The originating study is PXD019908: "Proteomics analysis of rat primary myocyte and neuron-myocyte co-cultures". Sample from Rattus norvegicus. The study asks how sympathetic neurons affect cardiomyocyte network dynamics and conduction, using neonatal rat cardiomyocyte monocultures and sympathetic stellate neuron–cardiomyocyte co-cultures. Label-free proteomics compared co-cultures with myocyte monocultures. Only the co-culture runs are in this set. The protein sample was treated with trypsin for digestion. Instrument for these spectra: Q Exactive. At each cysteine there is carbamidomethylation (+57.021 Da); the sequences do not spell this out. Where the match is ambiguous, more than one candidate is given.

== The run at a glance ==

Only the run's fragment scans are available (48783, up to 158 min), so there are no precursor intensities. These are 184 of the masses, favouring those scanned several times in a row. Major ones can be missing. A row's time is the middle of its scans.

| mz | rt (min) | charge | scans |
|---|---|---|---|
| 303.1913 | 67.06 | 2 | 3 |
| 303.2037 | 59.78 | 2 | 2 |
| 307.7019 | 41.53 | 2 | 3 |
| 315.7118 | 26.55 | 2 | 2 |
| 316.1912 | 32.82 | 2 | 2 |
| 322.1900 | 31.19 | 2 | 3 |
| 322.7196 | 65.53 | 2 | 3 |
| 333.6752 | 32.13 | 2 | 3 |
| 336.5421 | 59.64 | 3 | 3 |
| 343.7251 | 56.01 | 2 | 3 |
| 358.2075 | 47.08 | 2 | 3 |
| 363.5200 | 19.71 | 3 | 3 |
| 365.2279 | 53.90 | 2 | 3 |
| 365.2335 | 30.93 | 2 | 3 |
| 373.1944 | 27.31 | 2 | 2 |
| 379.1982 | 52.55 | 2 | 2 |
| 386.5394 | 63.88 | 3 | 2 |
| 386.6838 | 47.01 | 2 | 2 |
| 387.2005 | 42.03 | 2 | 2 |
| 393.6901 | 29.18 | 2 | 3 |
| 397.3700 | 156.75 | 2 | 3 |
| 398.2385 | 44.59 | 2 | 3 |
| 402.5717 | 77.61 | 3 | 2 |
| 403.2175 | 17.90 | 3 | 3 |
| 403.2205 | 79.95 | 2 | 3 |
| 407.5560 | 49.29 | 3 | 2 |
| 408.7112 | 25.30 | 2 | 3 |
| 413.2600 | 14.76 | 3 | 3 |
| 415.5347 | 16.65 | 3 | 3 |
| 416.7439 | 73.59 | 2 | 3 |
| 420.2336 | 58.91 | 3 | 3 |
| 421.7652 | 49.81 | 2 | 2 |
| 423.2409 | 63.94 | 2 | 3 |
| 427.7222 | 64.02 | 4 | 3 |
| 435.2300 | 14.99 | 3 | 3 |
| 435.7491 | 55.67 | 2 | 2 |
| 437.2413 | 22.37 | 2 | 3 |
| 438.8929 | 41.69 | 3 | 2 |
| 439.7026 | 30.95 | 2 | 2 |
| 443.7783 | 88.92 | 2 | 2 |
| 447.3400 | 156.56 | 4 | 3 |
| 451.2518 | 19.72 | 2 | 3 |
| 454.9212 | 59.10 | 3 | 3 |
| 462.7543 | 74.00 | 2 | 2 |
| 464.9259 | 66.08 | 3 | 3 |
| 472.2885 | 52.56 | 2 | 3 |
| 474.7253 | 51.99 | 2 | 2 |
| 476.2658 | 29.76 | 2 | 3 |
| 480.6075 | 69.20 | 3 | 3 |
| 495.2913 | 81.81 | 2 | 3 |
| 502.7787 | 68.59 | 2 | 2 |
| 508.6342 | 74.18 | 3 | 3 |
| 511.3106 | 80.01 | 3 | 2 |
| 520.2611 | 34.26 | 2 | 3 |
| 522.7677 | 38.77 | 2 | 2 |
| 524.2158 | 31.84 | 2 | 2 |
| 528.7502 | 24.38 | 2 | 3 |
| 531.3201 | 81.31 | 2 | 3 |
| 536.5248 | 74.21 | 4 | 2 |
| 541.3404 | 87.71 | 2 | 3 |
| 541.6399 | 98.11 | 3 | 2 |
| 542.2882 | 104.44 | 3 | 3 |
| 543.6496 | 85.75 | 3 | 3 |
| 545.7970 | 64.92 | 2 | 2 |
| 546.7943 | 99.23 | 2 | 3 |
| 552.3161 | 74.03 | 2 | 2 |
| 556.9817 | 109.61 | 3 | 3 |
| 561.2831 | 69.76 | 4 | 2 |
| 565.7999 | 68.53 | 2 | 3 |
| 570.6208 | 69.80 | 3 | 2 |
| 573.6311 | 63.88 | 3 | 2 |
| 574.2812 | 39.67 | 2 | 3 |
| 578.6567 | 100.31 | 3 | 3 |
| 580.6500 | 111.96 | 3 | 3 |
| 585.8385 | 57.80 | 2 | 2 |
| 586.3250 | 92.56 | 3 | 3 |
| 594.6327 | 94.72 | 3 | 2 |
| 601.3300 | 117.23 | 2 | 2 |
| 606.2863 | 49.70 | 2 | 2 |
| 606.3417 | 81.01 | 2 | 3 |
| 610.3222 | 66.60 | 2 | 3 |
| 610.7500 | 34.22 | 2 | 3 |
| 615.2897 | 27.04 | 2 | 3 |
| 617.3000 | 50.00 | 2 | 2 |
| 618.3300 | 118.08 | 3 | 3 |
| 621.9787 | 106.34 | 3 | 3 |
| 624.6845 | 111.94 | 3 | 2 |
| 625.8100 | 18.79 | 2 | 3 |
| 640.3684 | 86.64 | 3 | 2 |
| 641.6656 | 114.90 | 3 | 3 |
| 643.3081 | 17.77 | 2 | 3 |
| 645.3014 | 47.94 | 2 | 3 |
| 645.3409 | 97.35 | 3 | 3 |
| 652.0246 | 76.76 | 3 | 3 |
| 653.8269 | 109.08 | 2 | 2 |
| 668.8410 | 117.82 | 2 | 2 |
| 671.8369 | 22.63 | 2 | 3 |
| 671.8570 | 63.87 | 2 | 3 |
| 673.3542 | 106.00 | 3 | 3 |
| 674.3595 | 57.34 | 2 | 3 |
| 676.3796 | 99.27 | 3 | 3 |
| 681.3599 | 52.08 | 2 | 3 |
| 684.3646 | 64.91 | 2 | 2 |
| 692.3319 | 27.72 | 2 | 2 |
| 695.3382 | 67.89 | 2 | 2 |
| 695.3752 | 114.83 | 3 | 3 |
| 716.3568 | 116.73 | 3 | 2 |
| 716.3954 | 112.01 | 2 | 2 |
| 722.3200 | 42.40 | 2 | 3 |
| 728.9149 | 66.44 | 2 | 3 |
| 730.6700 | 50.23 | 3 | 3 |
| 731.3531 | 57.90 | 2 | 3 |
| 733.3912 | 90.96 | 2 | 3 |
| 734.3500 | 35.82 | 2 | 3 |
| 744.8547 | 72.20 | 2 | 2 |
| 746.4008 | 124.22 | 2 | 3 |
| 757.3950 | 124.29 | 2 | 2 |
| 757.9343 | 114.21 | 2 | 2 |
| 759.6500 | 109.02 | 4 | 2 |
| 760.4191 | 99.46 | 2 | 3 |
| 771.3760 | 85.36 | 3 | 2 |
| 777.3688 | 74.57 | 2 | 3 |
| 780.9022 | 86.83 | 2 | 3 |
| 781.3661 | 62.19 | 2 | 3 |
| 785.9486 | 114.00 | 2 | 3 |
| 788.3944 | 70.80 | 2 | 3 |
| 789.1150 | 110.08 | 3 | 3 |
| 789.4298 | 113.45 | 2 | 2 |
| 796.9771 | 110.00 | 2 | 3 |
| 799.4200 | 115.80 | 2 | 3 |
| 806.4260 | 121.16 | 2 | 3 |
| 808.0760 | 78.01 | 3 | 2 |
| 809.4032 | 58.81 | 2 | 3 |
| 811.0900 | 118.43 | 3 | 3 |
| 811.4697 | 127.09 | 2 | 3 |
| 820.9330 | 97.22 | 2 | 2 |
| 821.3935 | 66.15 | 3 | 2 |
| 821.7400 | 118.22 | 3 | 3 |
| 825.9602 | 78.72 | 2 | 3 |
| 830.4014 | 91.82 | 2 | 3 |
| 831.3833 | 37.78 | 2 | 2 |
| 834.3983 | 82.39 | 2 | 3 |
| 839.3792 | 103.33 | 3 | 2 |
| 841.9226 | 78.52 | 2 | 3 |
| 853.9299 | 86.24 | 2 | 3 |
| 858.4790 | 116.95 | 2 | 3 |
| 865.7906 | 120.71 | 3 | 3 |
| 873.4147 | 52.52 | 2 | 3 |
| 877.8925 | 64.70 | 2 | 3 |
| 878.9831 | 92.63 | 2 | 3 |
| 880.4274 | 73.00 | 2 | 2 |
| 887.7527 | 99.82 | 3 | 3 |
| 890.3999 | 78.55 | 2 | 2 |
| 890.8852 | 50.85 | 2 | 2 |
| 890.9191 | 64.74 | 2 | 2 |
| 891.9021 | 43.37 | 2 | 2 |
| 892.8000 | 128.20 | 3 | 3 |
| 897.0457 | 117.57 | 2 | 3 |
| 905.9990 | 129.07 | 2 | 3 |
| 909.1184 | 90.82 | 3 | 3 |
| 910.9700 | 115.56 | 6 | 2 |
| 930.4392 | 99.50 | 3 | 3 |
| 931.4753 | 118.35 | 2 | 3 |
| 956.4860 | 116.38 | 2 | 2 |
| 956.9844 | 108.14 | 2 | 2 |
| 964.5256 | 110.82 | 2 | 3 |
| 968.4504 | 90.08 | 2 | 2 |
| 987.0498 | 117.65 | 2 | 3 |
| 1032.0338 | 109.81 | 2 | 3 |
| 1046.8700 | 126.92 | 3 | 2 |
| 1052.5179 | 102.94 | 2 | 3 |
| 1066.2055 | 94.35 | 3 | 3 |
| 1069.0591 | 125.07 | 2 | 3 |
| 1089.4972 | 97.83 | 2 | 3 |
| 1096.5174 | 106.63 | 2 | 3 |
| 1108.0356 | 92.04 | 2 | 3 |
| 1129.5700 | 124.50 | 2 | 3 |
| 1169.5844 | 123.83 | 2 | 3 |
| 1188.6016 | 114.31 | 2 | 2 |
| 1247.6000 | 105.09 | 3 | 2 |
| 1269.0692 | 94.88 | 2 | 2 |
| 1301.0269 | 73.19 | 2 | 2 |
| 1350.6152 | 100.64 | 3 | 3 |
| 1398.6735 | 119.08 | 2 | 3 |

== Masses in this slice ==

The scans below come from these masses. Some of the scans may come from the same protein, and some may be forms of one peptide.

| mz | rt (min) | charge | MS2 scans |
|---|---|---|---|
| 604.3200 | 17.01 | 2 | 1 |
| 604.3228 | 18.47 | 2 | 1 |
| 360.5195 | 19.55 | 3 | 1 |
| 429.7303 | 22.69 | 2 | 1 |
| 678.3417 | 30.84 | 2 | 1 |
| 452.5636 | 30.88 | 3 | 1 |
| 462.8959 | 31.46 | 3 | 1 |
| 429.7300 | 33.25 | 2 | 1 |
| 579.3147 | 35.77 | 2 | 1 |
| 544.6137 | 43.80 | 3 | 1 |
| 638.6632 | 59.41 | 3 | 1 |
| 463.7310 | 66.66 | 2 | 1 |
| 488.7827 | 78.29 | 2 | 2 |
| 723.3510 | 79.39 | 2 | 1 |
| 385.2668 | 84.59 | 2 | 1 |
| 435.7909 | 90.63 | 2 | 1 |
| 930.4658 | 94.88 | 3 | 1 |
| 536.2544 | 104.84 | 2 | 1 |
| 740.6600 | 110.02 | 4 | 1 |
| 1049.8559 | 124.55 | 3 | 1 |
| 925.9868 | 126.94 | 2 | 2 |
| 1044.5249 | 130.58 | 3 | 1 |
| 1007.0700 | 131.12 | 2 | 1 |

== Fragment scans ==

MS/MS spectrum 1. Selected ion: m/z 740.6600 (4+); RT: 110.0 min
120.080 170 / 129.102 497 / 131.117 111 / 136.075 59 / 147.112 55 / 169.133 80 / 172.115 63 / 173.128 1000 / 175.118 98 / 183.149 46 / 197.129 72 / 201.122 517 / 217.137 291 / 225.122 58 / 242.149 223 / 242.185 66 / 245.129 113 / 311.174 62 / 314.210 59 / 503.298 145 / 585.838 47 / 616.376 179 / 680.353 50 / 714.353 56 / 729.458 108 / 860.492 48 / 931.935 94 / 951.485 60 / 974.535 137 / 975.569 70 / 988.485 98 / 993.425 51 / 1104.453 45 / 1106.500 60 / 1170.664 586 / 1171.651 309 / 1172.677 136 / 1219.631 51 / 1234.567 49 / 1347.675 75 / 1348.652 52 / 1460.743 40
Hits:
1) TVLQADSPQHDIEILKPVNMLLSIQR with an M+1 precursor: fairly high
Protein: Vacuolar protein sorting 13 homolog C (Vps13c, A0A8I5ZMR7)
Explained peaks: 173.128 a_2 | 1170.664 y_10 | 201.122 b_2 | 217.137 int. ML-CO | 242.149 int. LQ | 616.376 y_5 | 503.298 y_4 | 974.535 y_8 | 245.129 int. ML | 729.458 y_6 | 175.118 y_1 | 169.133 int. PV-CO | 197.129 int. PV | 242.185 int. LK | 314.210 b_3 | 860.492 y_7 | 585.838 y_10++

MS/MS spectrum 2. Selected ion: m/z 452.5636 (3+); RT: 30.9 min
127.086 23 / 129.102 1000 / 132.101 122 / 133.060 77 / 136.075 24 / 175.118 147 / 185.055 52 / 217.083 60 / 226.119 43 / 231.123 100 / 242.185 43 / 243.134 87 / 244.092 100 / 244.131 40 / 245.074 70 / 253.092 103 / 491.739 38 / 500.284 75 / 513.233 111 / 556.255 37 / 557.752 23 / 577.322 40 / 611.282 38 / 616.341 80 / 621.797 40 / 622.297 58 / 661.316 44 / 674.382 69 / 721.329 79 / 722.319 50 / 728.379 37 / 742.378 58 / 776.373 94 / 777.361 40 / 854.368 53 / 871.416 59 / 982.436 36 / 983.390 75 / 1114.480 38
Hits:
1) LKDQETKHDEL: high
Protein: Peptidyl-prolyl cis-trans isomerase FKBP9 (Fkbp9, Q66H94)
Explained peaks: 132.101 y_1 | 513.233 y_4 | 243.134 y_2-H2O | 871.416 y_7 | 742.378 y_6 | 622.297 y_10++ iso1 | 242.185 b_2 | 621.797 y_10++ | 1114.480 y_9 | 982.436 y_8-NH3 | 557.752 y_9++

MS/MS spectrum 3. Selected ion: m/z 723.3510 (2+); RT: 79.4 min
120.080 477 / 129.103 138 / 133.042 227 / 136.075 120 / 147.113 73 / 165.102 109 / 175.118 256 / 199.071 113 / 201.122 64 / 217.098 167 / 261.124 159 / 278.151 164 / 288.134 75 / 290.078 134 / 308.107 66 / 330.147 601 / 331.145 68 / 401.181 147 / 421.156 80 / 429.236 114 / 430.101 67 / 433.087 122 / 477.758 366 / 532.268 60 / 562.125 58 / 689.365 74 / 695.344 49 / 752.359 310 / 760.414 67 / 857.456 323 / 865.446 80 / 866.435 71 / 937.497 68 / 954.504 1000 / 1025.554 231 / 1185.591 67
Hits:
1) [+42.0106]-AFCAPPAYLTHR: high
Protein: NADH dehydrogenase [ubiquinone] 1 beta subcomplex subunit 9 (Ndufb9, B5DER0)
Explained peaks: 954.504 y_8 | 120.080 Imm-F | 477.758 y_8++ | 857.456 y_7 | 175.118 y_1 | 1025.554 y_9 | 133.042 Imm-C(cam) | 261.124 b_2 | 136.075 Imm-Y | 429.236 y_7++ | 421.156 b_3 | 689.365 y_5 | 937.497 y_8-NH3 | 1185.591 y_10 | 760.414 y_6 | 308.107 int. FC

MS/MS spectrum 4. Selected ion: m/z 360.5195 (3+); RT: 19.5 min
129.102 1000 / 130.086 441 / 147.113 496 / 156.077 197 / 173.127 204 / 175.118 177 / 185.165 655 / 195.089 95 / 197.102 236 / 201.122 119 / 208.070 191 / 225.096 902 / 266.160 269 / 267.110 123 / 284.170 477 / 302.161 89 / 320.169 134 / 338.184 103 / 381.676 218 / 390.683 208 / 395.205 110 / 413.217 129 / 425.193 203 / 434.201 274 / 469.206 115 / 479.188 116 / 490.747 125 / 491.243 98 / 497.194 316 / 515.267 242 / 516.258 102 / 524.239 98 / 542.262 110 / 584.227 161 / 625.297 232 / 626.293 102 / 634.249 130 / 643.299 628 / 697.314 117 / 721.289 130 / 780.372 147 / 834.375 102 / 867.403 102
Hits:
1) VLSHTEEHK: high
Protein: Very-long-chain (3R)-3-hydroxyacyl-CoA dehydratase (rCG_52580, A6IRH5)
Explained peaks: 129.102 y_1-H2O | 185.165 a_2 | 643.299 y_5 | 147.113 y_1 | 284.170 y_2 | 130.086 y_1-NH3 | 434.201 y_7++ | 266.160 y_2-H2O | 625.297 y_5-H2O | 381.676 y_6-H2O++ | 390.683 y_6++ | 173.127 int. LS-CO | 425.193 y_7-H2O++ | 780.372 y_6 | 413.217 y_3 | 490.747 y_8++ | 267.110 int. EH | 201.122 int. LS | 542.262 y_4 | 395.205 y_3-H2O | 338.184 int. LSH | 867.403 y_7 | 524.239 y_4-H2O

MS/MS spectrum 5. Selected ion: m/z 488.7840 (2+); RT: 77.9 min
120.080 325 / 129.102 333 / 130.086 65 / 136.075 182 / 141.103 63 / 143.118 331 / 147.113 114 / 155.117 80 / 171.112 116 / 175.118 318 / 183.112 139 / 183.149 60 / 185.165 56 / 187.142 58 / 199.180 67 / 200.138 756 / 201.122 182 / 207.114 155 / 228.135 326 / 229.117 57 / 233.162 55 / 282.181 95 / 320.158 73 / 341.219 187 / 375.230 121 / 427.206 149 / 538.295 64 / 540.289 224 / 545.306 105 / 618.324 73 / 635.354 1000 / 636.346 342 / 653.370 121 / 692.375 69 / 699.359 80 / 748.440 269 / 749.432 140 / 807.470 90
Hits:
1) NLLPYSIR with an M+1 precursor: high
Protein: Vacuolar protein sorting 13 homolog C (Vps13c, A0A8I5ZMR7)
Explained peaks: 635.354 y_5 | 200.138 a_2 | 228.135 b_2 | 175.118 y_1 | 748.440 y_6 | 341.219 b_3 | 136.075 Imm-Y | 201.122 int. SI | 183.112 int. SI-H2O | 375.230 y_3 | 618.324 y_5-NH3 | 538.295 y_4

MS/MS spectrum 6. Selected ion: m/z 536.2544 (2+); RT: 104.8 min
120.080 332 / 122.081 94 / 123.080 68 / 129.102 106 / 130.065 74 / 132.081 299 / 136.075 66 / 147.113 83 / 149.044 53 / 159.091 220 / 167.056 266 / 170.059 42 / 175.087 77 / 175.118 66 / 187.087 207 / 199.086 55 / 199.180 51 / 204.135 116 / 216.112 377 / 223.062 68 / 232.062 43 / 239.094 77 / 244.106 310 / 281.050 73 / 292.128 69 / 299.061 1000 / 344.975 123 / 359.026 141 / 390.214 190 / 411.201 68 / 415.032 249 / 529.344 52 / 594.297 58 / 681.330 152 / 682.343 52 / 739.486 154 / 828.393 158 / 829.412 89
Hits:
1) GWFSGFWGK: high
Protein: Vacuolar protein sorting 13 homolog C (Vps13c, A0A8I5ZMR7)
Explained peaks: 216.112 a_2 | 120.080 Imm-F | 244.106 b_2 | 159.091 Imm-W | 390.214 y_3 | 828.393 y_7 | 681.330 y_6 | 204.135 y_2 | 129.102 y_1-H2O | 147.113 y_1 | 292.128 int. FSG | 594.297 y_5

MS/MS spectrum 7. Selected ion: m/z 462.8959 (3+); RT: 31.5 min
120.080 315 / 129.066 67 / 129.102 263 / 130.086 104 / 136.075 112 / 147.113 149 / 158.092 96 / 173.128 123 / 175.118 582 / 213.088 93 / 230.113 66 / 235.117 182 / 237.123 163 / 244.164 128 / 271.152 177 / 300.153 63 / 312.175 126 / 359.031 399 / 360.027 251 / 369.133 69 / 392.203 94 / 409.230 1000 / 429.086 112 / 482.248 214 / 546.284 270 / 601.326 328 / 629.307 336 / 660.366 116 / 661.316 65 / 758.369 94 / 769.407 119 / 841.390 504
Hits:
1) GGRPGGFPDHPHR: high
Protein: Pirin (Pir, Q5M827)
Explained peaks: 409.230 y_3 | 175.118 y_1 | 841.390 b_9 | 629.307 b_7 | 120.080 Imm-F | 546.284 y_4 | 482.248 b_6 | 235.117 int. HP | 271.152 b_3 | 312.175 y_2 | 158.092 y_1-NH3 | 758.369 y_6 | 392.203 y_3-NH3 | 213.088 int. PD | 661.316 y_5

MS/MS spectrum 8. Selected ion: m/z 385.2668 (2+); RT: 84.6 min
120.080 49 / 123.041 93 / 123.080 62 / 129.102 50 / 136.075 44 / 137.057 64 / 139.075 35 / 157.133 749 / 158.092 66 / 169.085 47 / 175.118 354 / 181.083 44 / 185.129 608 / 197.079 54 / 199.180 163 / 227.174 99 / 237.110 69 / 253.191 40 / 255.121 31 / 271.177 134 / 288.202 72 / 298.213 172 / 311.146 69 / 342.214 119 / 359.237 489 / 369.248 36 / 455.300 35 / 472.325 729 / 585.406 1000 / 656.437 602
Hits:
1) LAILALR: fairly high
Protein: Thiol methyltransferase 1A (Tmt1a, Q3KRE2)
Explained peaks: 585.406 y_5 | 157.133 a_2 | 472.325 y_4 | 185.129 b_2 | 656.437 y_6 | 359.237 y_3 | 175.118 y_1 | 298.213 b_3 | 199.180 int. IL-CO | 271.177 y_2-NH3 | 342.214 y_3-NH3 | 227.174 int. IL | 288.202 y_2 | 158.092 y_1-NH3 | 369.248 int. AILA | 455.300 y_4-NH3

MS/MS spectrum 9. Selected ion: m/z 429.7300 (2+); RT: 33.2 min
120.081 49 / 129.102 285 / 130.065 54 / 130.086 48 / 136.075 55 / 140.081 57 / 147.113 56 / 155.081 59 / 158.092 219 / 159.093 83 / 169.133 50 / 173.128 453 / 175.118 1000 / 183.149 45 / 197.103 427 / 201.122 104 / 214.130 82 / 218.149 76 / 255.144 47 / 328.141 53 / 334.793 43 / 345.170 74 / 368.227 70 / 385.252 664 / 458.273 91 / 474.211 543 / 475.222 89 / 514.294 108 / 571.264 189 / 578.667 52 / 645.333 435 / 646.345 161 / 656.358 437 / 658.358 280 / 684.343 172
Hits:
1) GRMEPIR: fairly high
Protein: Glutathione S-transferase alpha-3 (Gsta3, P04904) (or a close relative)
Explained peaks: 175.118 y_1 | 385.252 y_3 | 474.211 b_4 | 645.333 y_5 | 197.103 b_2-NH3 | 158.092 y_1-NH3 | 571.264 b_5 | 684.343 b_6 | 514.294 y_4 | 214.130 b_2 | 345.170 b_3 | 368.227 y_3-NH3 | 328.141 b_3-NH3

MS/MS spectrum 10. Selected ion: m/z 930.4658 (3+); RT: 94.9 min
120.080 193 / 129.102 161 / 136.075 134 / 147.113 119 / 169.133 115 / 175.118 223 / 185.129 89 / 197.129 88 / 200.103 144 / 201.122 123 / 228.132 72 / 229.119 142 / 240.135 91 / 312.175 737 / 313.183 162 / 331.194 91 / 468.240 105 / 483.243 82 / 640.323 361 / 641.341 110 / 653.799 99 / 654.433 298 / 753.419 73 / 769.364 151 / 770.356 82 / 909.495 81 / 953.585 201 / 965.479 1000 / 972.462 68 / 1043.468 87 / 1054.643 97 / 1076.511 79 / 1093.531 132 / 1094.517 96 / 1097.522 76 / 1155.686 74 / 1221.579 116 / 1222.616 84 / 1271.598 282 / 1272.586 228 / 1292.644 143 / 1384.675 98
Hits:
1) [-17.0265]-QKEVNENFAIDLIAQQPVNEVDHR: high
Protein: NADH dehydrogenase [ubiquinone] iron-sulfur protein 6, mitochondrial (Ndufs6, D3ZCZ9)
Explained peaks: 965.479 y_8 | 312.175 y_2 | 1271.598 b_11 | 175.118 y_1 | 120.080 Imm-F | 769.364 y_6 | 200.103 int. AQ | 1292.644 y_11 | 229.119 int. EV | 1093.531 y_9 | 201.122 int. EV-CO | 1221.579 y_10 | 169.133 int. PV-CO | 468.240 b_4 | 1384.675 b_12 | 240.135 b_2 | 185.129 int. AI | 197.129 int. PV | 1043.468 b_9 | 483.243 y_8++ | 909.495 y_16++ | 1076.511 y_9-NH3

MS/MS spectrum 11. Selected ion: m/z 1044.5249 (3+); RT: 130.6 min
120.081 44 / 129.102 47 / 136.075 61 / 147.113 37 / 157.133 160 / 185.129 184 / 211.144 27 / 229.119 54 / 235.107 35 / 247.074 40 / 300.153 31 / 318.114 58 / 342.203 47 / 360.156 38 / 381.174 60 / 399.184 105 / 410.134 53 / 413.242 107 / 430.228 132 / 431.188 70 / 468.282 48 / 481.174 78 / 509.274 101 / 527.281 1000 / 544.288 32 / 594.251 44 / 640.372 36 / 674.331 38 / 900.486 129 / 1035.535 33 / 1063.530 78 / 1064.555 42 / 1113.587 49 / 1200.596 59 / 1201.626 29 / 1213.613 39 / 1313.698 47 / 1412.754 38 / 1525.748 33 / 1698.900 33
Hits:
1) ALIDMYAEGVADLDEIVLHYPYIPPGEK: fairly high
Protein: Glutathione S-transferase alpha-3 (Gsta3, P04904)
Explained peaks: 527.281 y_5 | 185.129 b_2 | 157.133 a_2 | 430.228 y_4 | 900.486 y_8 | 413.242 b_4 | 509.274 y_5-H2O | 481.174 int. DMYA | 1063.530 b_10 | 136.075 Imm-Y | 1200.596 y_10 | 229.119 int. ID | 342.203 int. LID | 1313.698 y_11 | 129.102 y_1-H2O | 247.074 int. DM | 1412.754 y_12 | 147.113 y_1 | 640.372 y_6 | 235.107 int. YA | 544.288 b_5 | 211.144 int. IP

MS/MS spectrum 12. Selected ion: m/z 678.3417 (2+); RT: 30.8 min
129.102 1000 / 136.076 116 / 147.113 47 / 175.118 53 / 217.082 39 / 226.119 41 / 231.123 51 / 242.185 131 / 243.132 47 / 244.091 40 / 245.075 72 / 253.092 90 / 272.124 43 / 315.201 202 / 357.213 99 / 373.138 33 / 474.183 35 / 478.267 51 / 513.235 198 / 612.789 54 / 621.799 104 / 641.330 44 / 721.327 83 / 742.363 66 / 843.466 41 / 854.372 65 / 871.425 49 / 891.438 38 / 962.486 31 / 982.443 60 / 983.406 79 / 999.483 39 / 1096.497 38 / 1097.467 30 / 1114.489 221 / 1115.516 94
The same neutral mass as scan 2, at another charge and at about the same time. Shared peaks include scan 2's b_2, y_4, y_6, y_7, y_9 and y_10++.
Hits:
1) LKDQETKHDEL: high
Protein: Peptidyl-prolyl cis-trans isomerase FKBP9 (Fkbp9, Q66H94)
Explained peaks: 1114.489 y_9 | 513.235 y_4 | 242.185 b_2 | 621.799 y_10++ | 357.213 b_3 | 742.363 y_6 | 982.443 y_8-NH3 | 612.789 b_10++ | 871.425 y_7 | 243.132 y_2-H2O | 641.330 y_5 | 843.466 b_7 | 999.483 y_8 | 1096.497 y_9-H2O | 474.183 int. DQET | 373.138 int. DQE | 1097.467 y_9-NH3

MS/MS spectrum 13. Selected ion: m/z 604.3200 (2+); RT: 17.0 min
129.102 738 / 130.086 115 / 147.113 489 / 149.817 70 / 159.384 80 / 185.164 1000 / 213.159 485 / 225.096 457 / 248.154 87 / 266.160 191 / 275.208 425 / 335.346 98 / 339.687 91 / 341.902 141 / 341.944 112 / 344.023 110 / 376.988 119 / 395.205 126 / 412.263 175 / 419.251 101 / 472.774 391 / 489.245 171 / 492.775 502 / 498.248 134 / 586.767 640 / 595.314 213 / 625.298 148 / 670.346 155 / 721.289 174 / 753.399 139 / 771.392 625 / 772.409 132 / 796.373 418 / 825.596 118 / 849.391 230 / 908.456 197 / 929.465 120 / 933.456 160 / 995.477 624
Against scan 4, the neutral mass is about 128.09 Da heavier. Shared peaks include scan 4's y_1. Moved by the same mass: scan 4's y_2 to 412.263 (y_3 here), y_4 to 670.346 (y_5 here), y_5 to 771.392 (y_6 here), y_6 to 908.456 (y_7 here), y_7 to 995.477 (y_8 here).
Hits:
1) VLSHTEEHKK: fairly high
Protein: Very-long-chain (3R)-3-hydroxyacyl-CoA dehydratase (rCG_52580, A6IRH5)
Explained peaks: 185.164 a_2 | 129.102 y_1-H2O | 771.392 y_6 | 995.477 y_8 | 147.113 y_1 | 213.159 b_2 | 225.096 int. SH | 275.208 y_2 | 796.373 b_7 | 595.314 parent-H2O++ | 908.456 y_7 | 266.160 int. HK | 412.263 y_3 | 489.245 y_8-H2O++ | 933.456 b_8 | 670.346 y_5 | 753.399 y_6-H2O | 498.248 y_8++ | 395.205 int. EHK | 130.086 y_1-NH3

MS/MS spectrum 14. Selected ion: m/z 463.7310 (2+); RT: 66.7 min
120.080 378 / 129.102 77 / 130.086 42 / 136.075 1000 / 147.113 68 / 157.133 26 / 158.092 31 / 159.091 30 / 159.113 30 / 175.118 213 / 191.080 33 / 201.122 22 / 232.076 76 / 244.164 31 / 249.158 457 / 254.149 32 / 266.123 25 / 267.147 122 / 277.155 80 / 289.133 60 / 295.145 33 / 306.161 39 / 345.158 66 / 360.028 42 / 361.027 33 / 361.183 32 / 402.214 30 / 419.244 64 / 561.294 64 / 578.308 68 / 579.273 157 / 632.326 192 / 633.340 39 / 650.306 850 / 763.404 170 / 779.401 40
Hits:
1) YLACLMR: high
Protein: NADH dehydrogenase [ubiquinone] 1 beta subcomplex subunit 9 (Ndufb9, B5DER0)
Explained peaks: 136.075 Imm-Y | 650.306 y_5 | 249.158 a_2 | 175.118 y_1 | 763.404 y_6 | 579.273 y_4 | 277.155 b_2 | 232.076 int. AC | 345.158 int. LAC | 419.244 y_3 | 289.133 y_2-NH3 | 306.161 y_2 | 158.092 y_1-NH3 | 402.214 y_3-NH3

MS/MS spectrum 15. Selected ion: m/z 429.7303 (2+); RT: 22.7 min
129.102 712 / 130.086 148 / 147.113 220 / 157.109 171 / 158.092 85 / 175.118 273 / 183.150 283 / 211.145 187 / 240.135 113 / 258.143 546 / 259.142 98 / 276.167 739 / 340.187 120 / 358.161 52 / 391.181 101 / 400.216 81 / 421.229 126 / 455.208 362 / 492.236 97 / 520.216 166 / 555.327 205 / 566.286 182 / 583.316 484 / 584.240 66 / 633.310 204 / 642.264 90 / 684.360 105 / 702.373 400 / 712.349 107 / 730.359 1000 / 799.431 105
Hits:
1) KPLEDEK: high
Protein: Glutathione S-transferase alpha-3 (Gsta3, P04904)
Explained peaks: 730.359 y_6 | 129.102 y_1-H2O | 258.143 y_2-H2O | 583.316 b_5 | 183.150 int. PL-CO | 147.113 y_1 | 633.310 y_5 | 211.145 int. PL | 566.286 b_5-NH3 | 520.216 y_4 | 130.086 y_1-NH3 | 340.187 int. PLE | 712.349 b_6 | 391.181 y_3 | 358.161 int. LED

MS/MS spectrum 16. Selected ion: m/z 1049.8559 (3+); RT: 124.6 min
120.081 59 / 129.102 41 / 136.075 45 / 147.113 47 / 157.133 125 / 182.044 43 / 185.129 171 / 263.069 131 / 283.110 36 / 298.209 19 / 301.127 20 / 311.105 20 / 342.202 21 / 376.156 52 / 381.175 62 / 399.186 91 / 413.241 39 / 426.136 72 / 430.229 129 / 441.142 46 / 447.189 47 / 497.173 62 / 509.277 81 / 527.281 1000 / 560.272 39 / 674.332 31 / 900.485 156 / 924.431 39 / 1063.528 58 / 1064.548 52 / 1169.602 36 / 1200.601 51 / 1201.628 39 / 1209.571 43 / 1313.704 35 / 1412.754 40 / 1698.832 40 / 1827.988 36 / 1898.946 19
Compared with scan 11, the neutral mass is about 15.99 Da heavier. Recurring here: that scan's b_4, y_1, y_4, y_5, y_8, y_10, y_11 and y_12. Moved by the same mass: scan 11's b_5 to 560.272.
Hits:
1) ALIDM[+15.9949]YAEGVADLDEIVLHYPYIPPGEK: fairly high
Protein: Glutathione S-transferase alpha-3 (Gsta3, P04904)
Explained peaks: 527.281 y_5 | 185.129 b_2 | 900.485 y_8 | 263.069 int. DM[+15.9949] | 430.229 y_4 | 157.133 a_2 | 509.277 y_5-H2O | 381.175 int. PPGE | 1063.528 y_9 | 376.156 int. IDM[+15.9949] | 1200.601 y_10 | 147.113 y_1 | 136.075 Imm-Y | 129.102 y_1-H2O | 1412.754 y_12 | 413.241 b_4 | 560.272 b_5 | 283.110 int. M[+15.9949]Y-CO | 1313.704 y_11 | 342.202 int. LID | 311.105 int. M[+15.9949]Y | 301.127 int. HY | 298.209 b_3

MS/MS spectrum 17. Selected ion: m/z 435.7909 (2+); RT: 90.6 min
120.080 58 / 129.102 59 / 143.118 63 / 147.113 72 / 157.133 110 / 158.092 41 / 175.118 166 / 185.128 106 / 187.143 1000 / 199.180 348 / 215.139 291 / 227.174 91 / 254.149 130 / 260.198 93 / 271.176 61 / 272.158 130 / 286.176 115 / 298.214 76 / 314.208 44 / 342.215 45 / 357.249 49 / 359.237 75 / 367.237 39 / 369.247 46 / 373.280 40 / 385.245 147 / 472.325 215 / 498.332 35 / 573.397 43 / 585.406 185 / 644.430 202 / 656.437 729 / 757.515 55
Relative to scan 8, this peptide measures about 101.05 Da heavier. The peaks in common include scan 8's y_1, y_3, y_4, y_5 and y_6. Moved by the same mass: that scan's b_2 to 286.176 (b_3 here).
Hits:
1) TLAILALR: high
Protein: Thiol methyltransferase 1A (Tmt1a, Q3KRE2)
Explained peaks: 187.143 a_2 | 656.437 y_6 | 199.180 int. IL-CO | 215.139 b_2 | 472.325 y_4 | 585.406 y_5 | 175.118 y_1 | 286.176 b_3 | 157.133 int. LA-CO | 185.128 int. LA | 227.174 int. IL | 298.214 int. LAI | 359.237 y_3 | 271.176 y_2-NH3 | 369.247 int. AILA | 342.215 y_3-NH3 | 158.092 y_1-NH3

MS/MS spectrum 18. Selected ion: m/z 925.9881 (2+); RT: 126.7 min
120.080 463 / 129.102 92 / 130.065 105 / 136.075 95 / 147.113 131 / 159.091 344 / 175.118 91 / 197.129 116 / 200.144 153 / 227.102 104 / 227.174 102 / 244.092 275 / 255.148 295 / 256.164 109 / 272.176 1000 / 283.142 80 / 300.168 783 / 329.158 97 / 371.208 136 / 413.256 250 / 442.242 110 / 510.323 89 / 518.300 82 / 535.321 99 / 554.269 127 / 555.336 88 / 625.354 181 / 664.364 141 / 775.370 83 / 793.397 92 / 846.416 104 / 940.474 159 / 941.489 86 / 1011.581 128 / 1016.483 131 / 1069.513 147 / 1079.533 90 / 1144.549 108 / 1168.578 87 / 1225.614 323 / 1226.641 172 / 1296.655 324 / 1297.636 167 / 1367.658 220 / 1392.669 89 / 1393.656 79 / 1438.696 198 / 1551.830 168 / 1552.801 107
Hits:
1) WLLAAAGVEFEEQFLK: high
Protein: Glutathione S-transferase alpha-3 (Gsta3, P04904)
Explained peaks: 272.176 a_2 | 300.168 b_2 | 120.080 Imm-F | 159.091 Imm-W | 1296.655 y_11 | 1225.614 y_10 | 413.256 b_3 | 1367.658 y_12 | 1438.696 y_13 | 1551.830 y_14 | 940.474 y_7 | 1069.513 y_8 | 664.364 y_5 | 147.113 y_1 | 256.164 int. LAA | 227.174 int. LL | 535.321 y_4 | 129.102 y_1-H2O | 793.397 y_6 | 555.336 b_5 | 1168.578 y_9 | 518.300 y_4-NH3

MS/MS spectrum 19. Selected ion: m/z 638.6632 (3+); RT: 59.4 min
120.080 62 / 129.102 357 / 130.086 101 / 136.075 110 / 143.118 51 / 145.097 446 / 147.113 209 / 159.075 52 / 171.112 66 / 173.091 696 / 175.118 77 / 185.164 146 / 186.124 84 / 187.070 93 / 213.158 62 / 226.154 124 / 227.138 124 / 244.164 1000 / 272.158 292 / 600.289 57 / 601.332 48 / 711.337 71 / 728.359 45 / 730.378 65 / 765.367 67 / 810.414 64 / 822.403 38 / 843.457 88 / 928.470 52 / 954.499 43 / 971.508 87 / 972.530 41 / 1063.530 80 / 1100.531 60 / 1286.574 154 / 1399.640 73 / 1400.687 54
Hits:
1) TAVLGEGDTVQLENKDPK: high
Protein: Pirin (Pir, Q5M827)
Explained peaks: 244.164 y_2 | 173.091 b_2 | 145.097 a_2 | 129.102 y_1-H2O | 272.158 b_3 | 147.113 y_1 | 185.164 int. VL-CO | 226.154 y_2-H2O | 227.138 y_2-NH3 | 130.086 y_1-NH3 | 187.070 int. GE | 843.457 y_7 | 971.508 y_8 | 765.367 y_14++ | 171.112 int. AV | 730.378 y_6 | 213.158 int. VL | 159.075 int. GE-CO | 143.118 int. AV-CO | 601.332 y_5 | 728.359 y_13-NH3++ | 954.499 y_8-NH3

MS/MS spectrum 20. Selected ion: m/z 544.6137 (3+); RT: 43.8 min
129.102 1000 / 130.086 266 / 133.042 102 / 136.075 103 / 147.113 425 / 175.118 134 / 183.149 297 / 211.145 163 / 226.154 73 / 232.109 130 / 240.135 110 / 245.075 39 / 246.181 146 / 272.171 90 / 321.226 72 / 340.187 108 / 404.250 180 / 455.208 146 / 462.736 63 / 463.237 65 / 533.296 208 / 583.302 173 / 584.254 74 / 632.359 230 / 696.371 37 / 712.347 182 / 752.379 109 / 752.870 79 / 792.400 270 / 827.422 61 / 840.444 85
Relative to scan 15, this peptide measures about 773.37 Da heavier. Shared peaks include that scan's b_5, b_6 and y_1.
Hits:
1) KPLEDEKCVESAVK: high
Protein: Glutathione S-transferase alpha-3 (Gsta3, P04904)
Explained peaks: 129.102 y_1-H2O | 147.113 y_1 | 183.149 int. PL-CO | 792.400 y_7 | 130.086 y_1-NH3 | 632.359 y_6 | 533.296 y_5 | 712.347 b_6 | 404.250 y_4 | 583.302 b_5 | 211.145 int. PL | 246.181 y_2 | 752.379 y_13++ | 340.187 int. PLE | 133.042 Imm-C(cam) | 840.444 b_7 | 584.254 int. PLEDE | 226.154 b_2 | 321.226 b_3-H2O | 245.075 int. ED

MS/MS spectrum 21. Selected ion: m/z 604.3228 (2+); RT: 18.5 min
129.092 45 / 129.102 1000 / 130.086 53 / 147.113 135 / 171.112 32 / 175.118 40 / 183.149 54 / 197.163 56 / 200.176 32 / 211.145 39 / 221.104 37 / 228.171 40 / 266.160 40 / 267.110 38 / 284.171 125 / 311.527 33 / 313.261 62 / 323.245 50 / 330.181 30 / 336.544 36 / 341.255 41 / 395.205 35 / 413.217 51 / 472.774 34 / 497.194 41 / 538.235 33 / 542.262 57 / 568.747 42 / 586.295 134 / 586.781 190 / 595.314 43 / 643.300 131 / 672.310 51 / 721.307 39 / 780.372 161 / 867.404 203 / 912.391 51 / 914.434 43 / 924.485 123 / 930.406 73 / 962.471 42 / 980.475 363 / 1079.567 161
Compared with scan 4, the neutral mass is about 128.09 Da heavier. Recurring here: that scan's y_1, y_2, y_3, y_4, y_5, y_6 and y_7.
Hits:
1) KVLSHTEEHK: high
Protein: Very-long-chain (3R)-3-hydroxyacyl-CoA dehydratase (rCG_52580, A6IRH5)
Explained peaks: 129.102 y_1-H2O | 980.475 y_8 | 867.404 y_7 | 780.372 y_6 | 1079.567 y_9 | 147.113 y_1 | 643.300 y_5 | 284.171 y_2 | 924.485 b_8 | 313.261 a_3 | 542.262 y_4 | 130.086 y_1-NH3 | 413.217 y_3 | 323.245 b_3-H2O | 595.314 parent-H2O++ | 962.471 y_8-H2O | 341.255 b_3 | 228.171 b_2 | 211.145 b_2-NH3 | 267.110 int. EH | 395.205 y_3-H2O | 200.176 a_2

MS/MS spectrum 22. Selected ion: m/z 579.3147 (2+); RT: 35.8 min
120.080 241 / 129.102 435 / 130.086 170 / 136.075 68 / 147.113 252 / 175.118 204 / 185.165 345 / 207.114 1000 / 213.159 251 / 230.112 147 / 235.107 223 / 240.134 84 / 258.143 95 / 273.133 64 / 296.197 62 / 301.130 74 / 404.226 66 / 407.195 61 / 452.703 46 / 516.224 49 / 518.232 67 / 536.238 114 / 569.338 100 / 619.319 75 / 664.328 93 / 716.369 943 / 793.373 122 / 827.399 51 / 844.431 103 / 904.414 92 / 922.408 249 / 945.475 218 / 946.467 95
Hits:
1) VLTQPSQSAAR: high
Protein: Conserved oligomeric Golgi complex subunit 5 (Cog5, A0A8I6G993)
Explained peaks: 716.369 y_7 | 185.165 a_2 | 213.159 b_2 | 945.475 y_9 | 175.118 y_1 | 230.112 int. SAA | 844.431 y_8 | 619.319 y_6 | 404.226 y_4 | 296.197 b_3-H2O | 827.399 y_8-NH3

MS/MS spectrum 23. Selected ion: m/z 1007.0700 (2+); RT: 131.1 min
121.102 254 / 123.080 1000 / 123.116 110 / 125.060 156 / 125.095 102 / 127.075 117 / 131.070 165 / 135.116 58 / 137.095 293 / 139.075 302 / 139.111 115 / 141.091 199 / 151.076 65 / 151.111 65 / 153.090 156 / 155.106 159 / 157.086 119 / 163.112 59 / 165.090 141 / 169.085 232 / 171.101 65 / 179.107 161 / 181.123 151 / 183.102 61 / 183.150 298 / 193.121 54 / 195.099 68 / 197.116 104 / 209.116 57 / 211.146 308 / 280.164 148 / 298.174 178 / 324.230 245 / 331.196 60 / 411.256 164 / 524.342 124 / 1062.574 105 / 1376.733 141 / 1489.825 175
Hits:
1) ISPIILNTVMTIMAALSPK: fairly high
Protein: Vacuolar protein sorting 13 homolog C (Vps13c, A0A8I5ZMR7)
Explained peaks: 298.174 b_3 | 1489.825 y_14 | 411.256 b_4 | 280.164 b_3-H2O | 1376.733 y_13 | 524.342 b_5 | 1062.574 y_10 | 331.196 y_3

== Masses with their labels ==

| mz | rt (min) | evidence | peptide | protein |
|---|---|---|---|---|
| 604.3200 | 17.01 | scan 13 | VLSHTEEHKK | Very-long-chain (3R)-3-hydroxyacyl-CoA dehydratase (A6IRH5) |
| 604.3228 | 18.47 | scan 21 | KVLSHTEEHK | Very-long-chain (3R)-3-hydroxyacyl-CoA dehydratase (A6IRH5) |
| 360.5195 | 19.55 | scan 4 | VLSHTEEHK | Very-long-chain (3R)-3-hydroxyacyl-CoA dehydratase (A6IRH5) |
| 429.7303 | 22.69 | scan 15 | KPLEDEK | Gsta3 |
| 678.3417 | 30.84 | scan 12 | LKDQETKHDEL | Fkbp9 |
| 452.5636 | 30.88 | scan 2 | LKDQETKHDEL | Fkbp9 |
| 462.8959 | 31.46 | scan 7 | GGRPGGFPDHPHR | Pir |
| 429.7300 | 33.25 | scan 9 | GRMEPIR | Gsta3 (or a close relative) |
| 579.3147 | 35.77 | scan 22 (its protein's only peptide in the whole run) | VLTQPSQSAAR | Cog5 (rests on one peptide) |
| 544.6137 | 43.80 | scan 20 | KPLEDEKCVESAVK | Gsta3 |
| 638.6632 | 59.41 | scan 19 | TAVLGEGDTVQLENKDPK | Pir |
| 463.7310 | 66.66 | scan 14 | YLACLMR | Ndufb9 |
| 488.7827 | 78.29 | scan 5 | NLLPYSIR with an M+1 precursor | Vps13c |
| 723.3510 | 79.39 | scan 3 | [+42.0106]-AFCAPPAYLTHR | Ndufb9 |
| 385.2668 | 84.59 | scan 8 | LAILALR | Tmt1a |
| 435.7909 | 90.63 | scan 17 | TLAILALR | Tmt1a |
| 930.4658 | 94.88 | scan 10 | [-17.0265]-QKEVNENFAIDLIAQQPVNEVDHR | Ndufs6 |
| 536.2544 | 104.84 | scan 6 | GWFSGFWGK | Vps13c |
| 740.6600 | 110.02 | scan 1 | TVLQADSPQHDIEILKPVNMLLSIQR with an M+1 precursor | Vps13c |
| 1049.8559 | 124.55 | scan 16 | ALIDM[+15.9949]YAEGVADLDEIVLHYPYIPPGEK | Gsta3 |
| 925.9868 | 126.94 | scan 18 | WLLAAAGVEFEEQFLK | Gsta3 |
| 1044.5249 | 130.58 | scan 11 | ALIDMYAEGVADLDEIVLHYPYIPPGEK | Gsta3 |
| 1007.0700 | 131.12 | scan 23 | ISPIILNTVMTIMAALSPK | Vps13c |

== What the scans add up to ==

- Scans 1, 5, 6 and 23: 4 peptides of Vacuolar protein sorting 13 homolog C (Vps13c, A0A8I5ZMR7). These scans cover residues 448-456, 1793-1818, 2176-2194 and 2646-2653 of its 3718 residues.
- Scans 3 and 14: 2 peptides of NADH dehydrogenase [ubiquinone] 1 beta subcomplex subunit 9 (Ndufb9, B5DER0). These scans cover residues 2-13 and 39-45 of its 179 residues.
- Scans 4, 13 and 21: 3 peptides of Very-long-chain (3R)-3-hydroxyacyl-CoA dehydratase (rCG_52580, A6IRH5). These scans cover residues 147-157 of its 159 residues.
- Scans 7 and 19: 2 peptides of Pirin (Pir, Q5M827). These scans cover residues 47-59 and 217-234 of its 291 residues.
- Scans 8 and 17: 2 peptides of Thiol methyltransferase 1A (Tmt1a, Q3KRE2). These scans cover residues 2-9 of its 252 residues.
- Scans 9, 11, 15, 16, 18 and 20: 5 peptides of Glutathione S-transferase alpha-3 (Gsta3, P04904). These scans cover residues 14-36, 90-117 and 205-218 of its 221 residues. 1 of the peptides could also come from a close relative.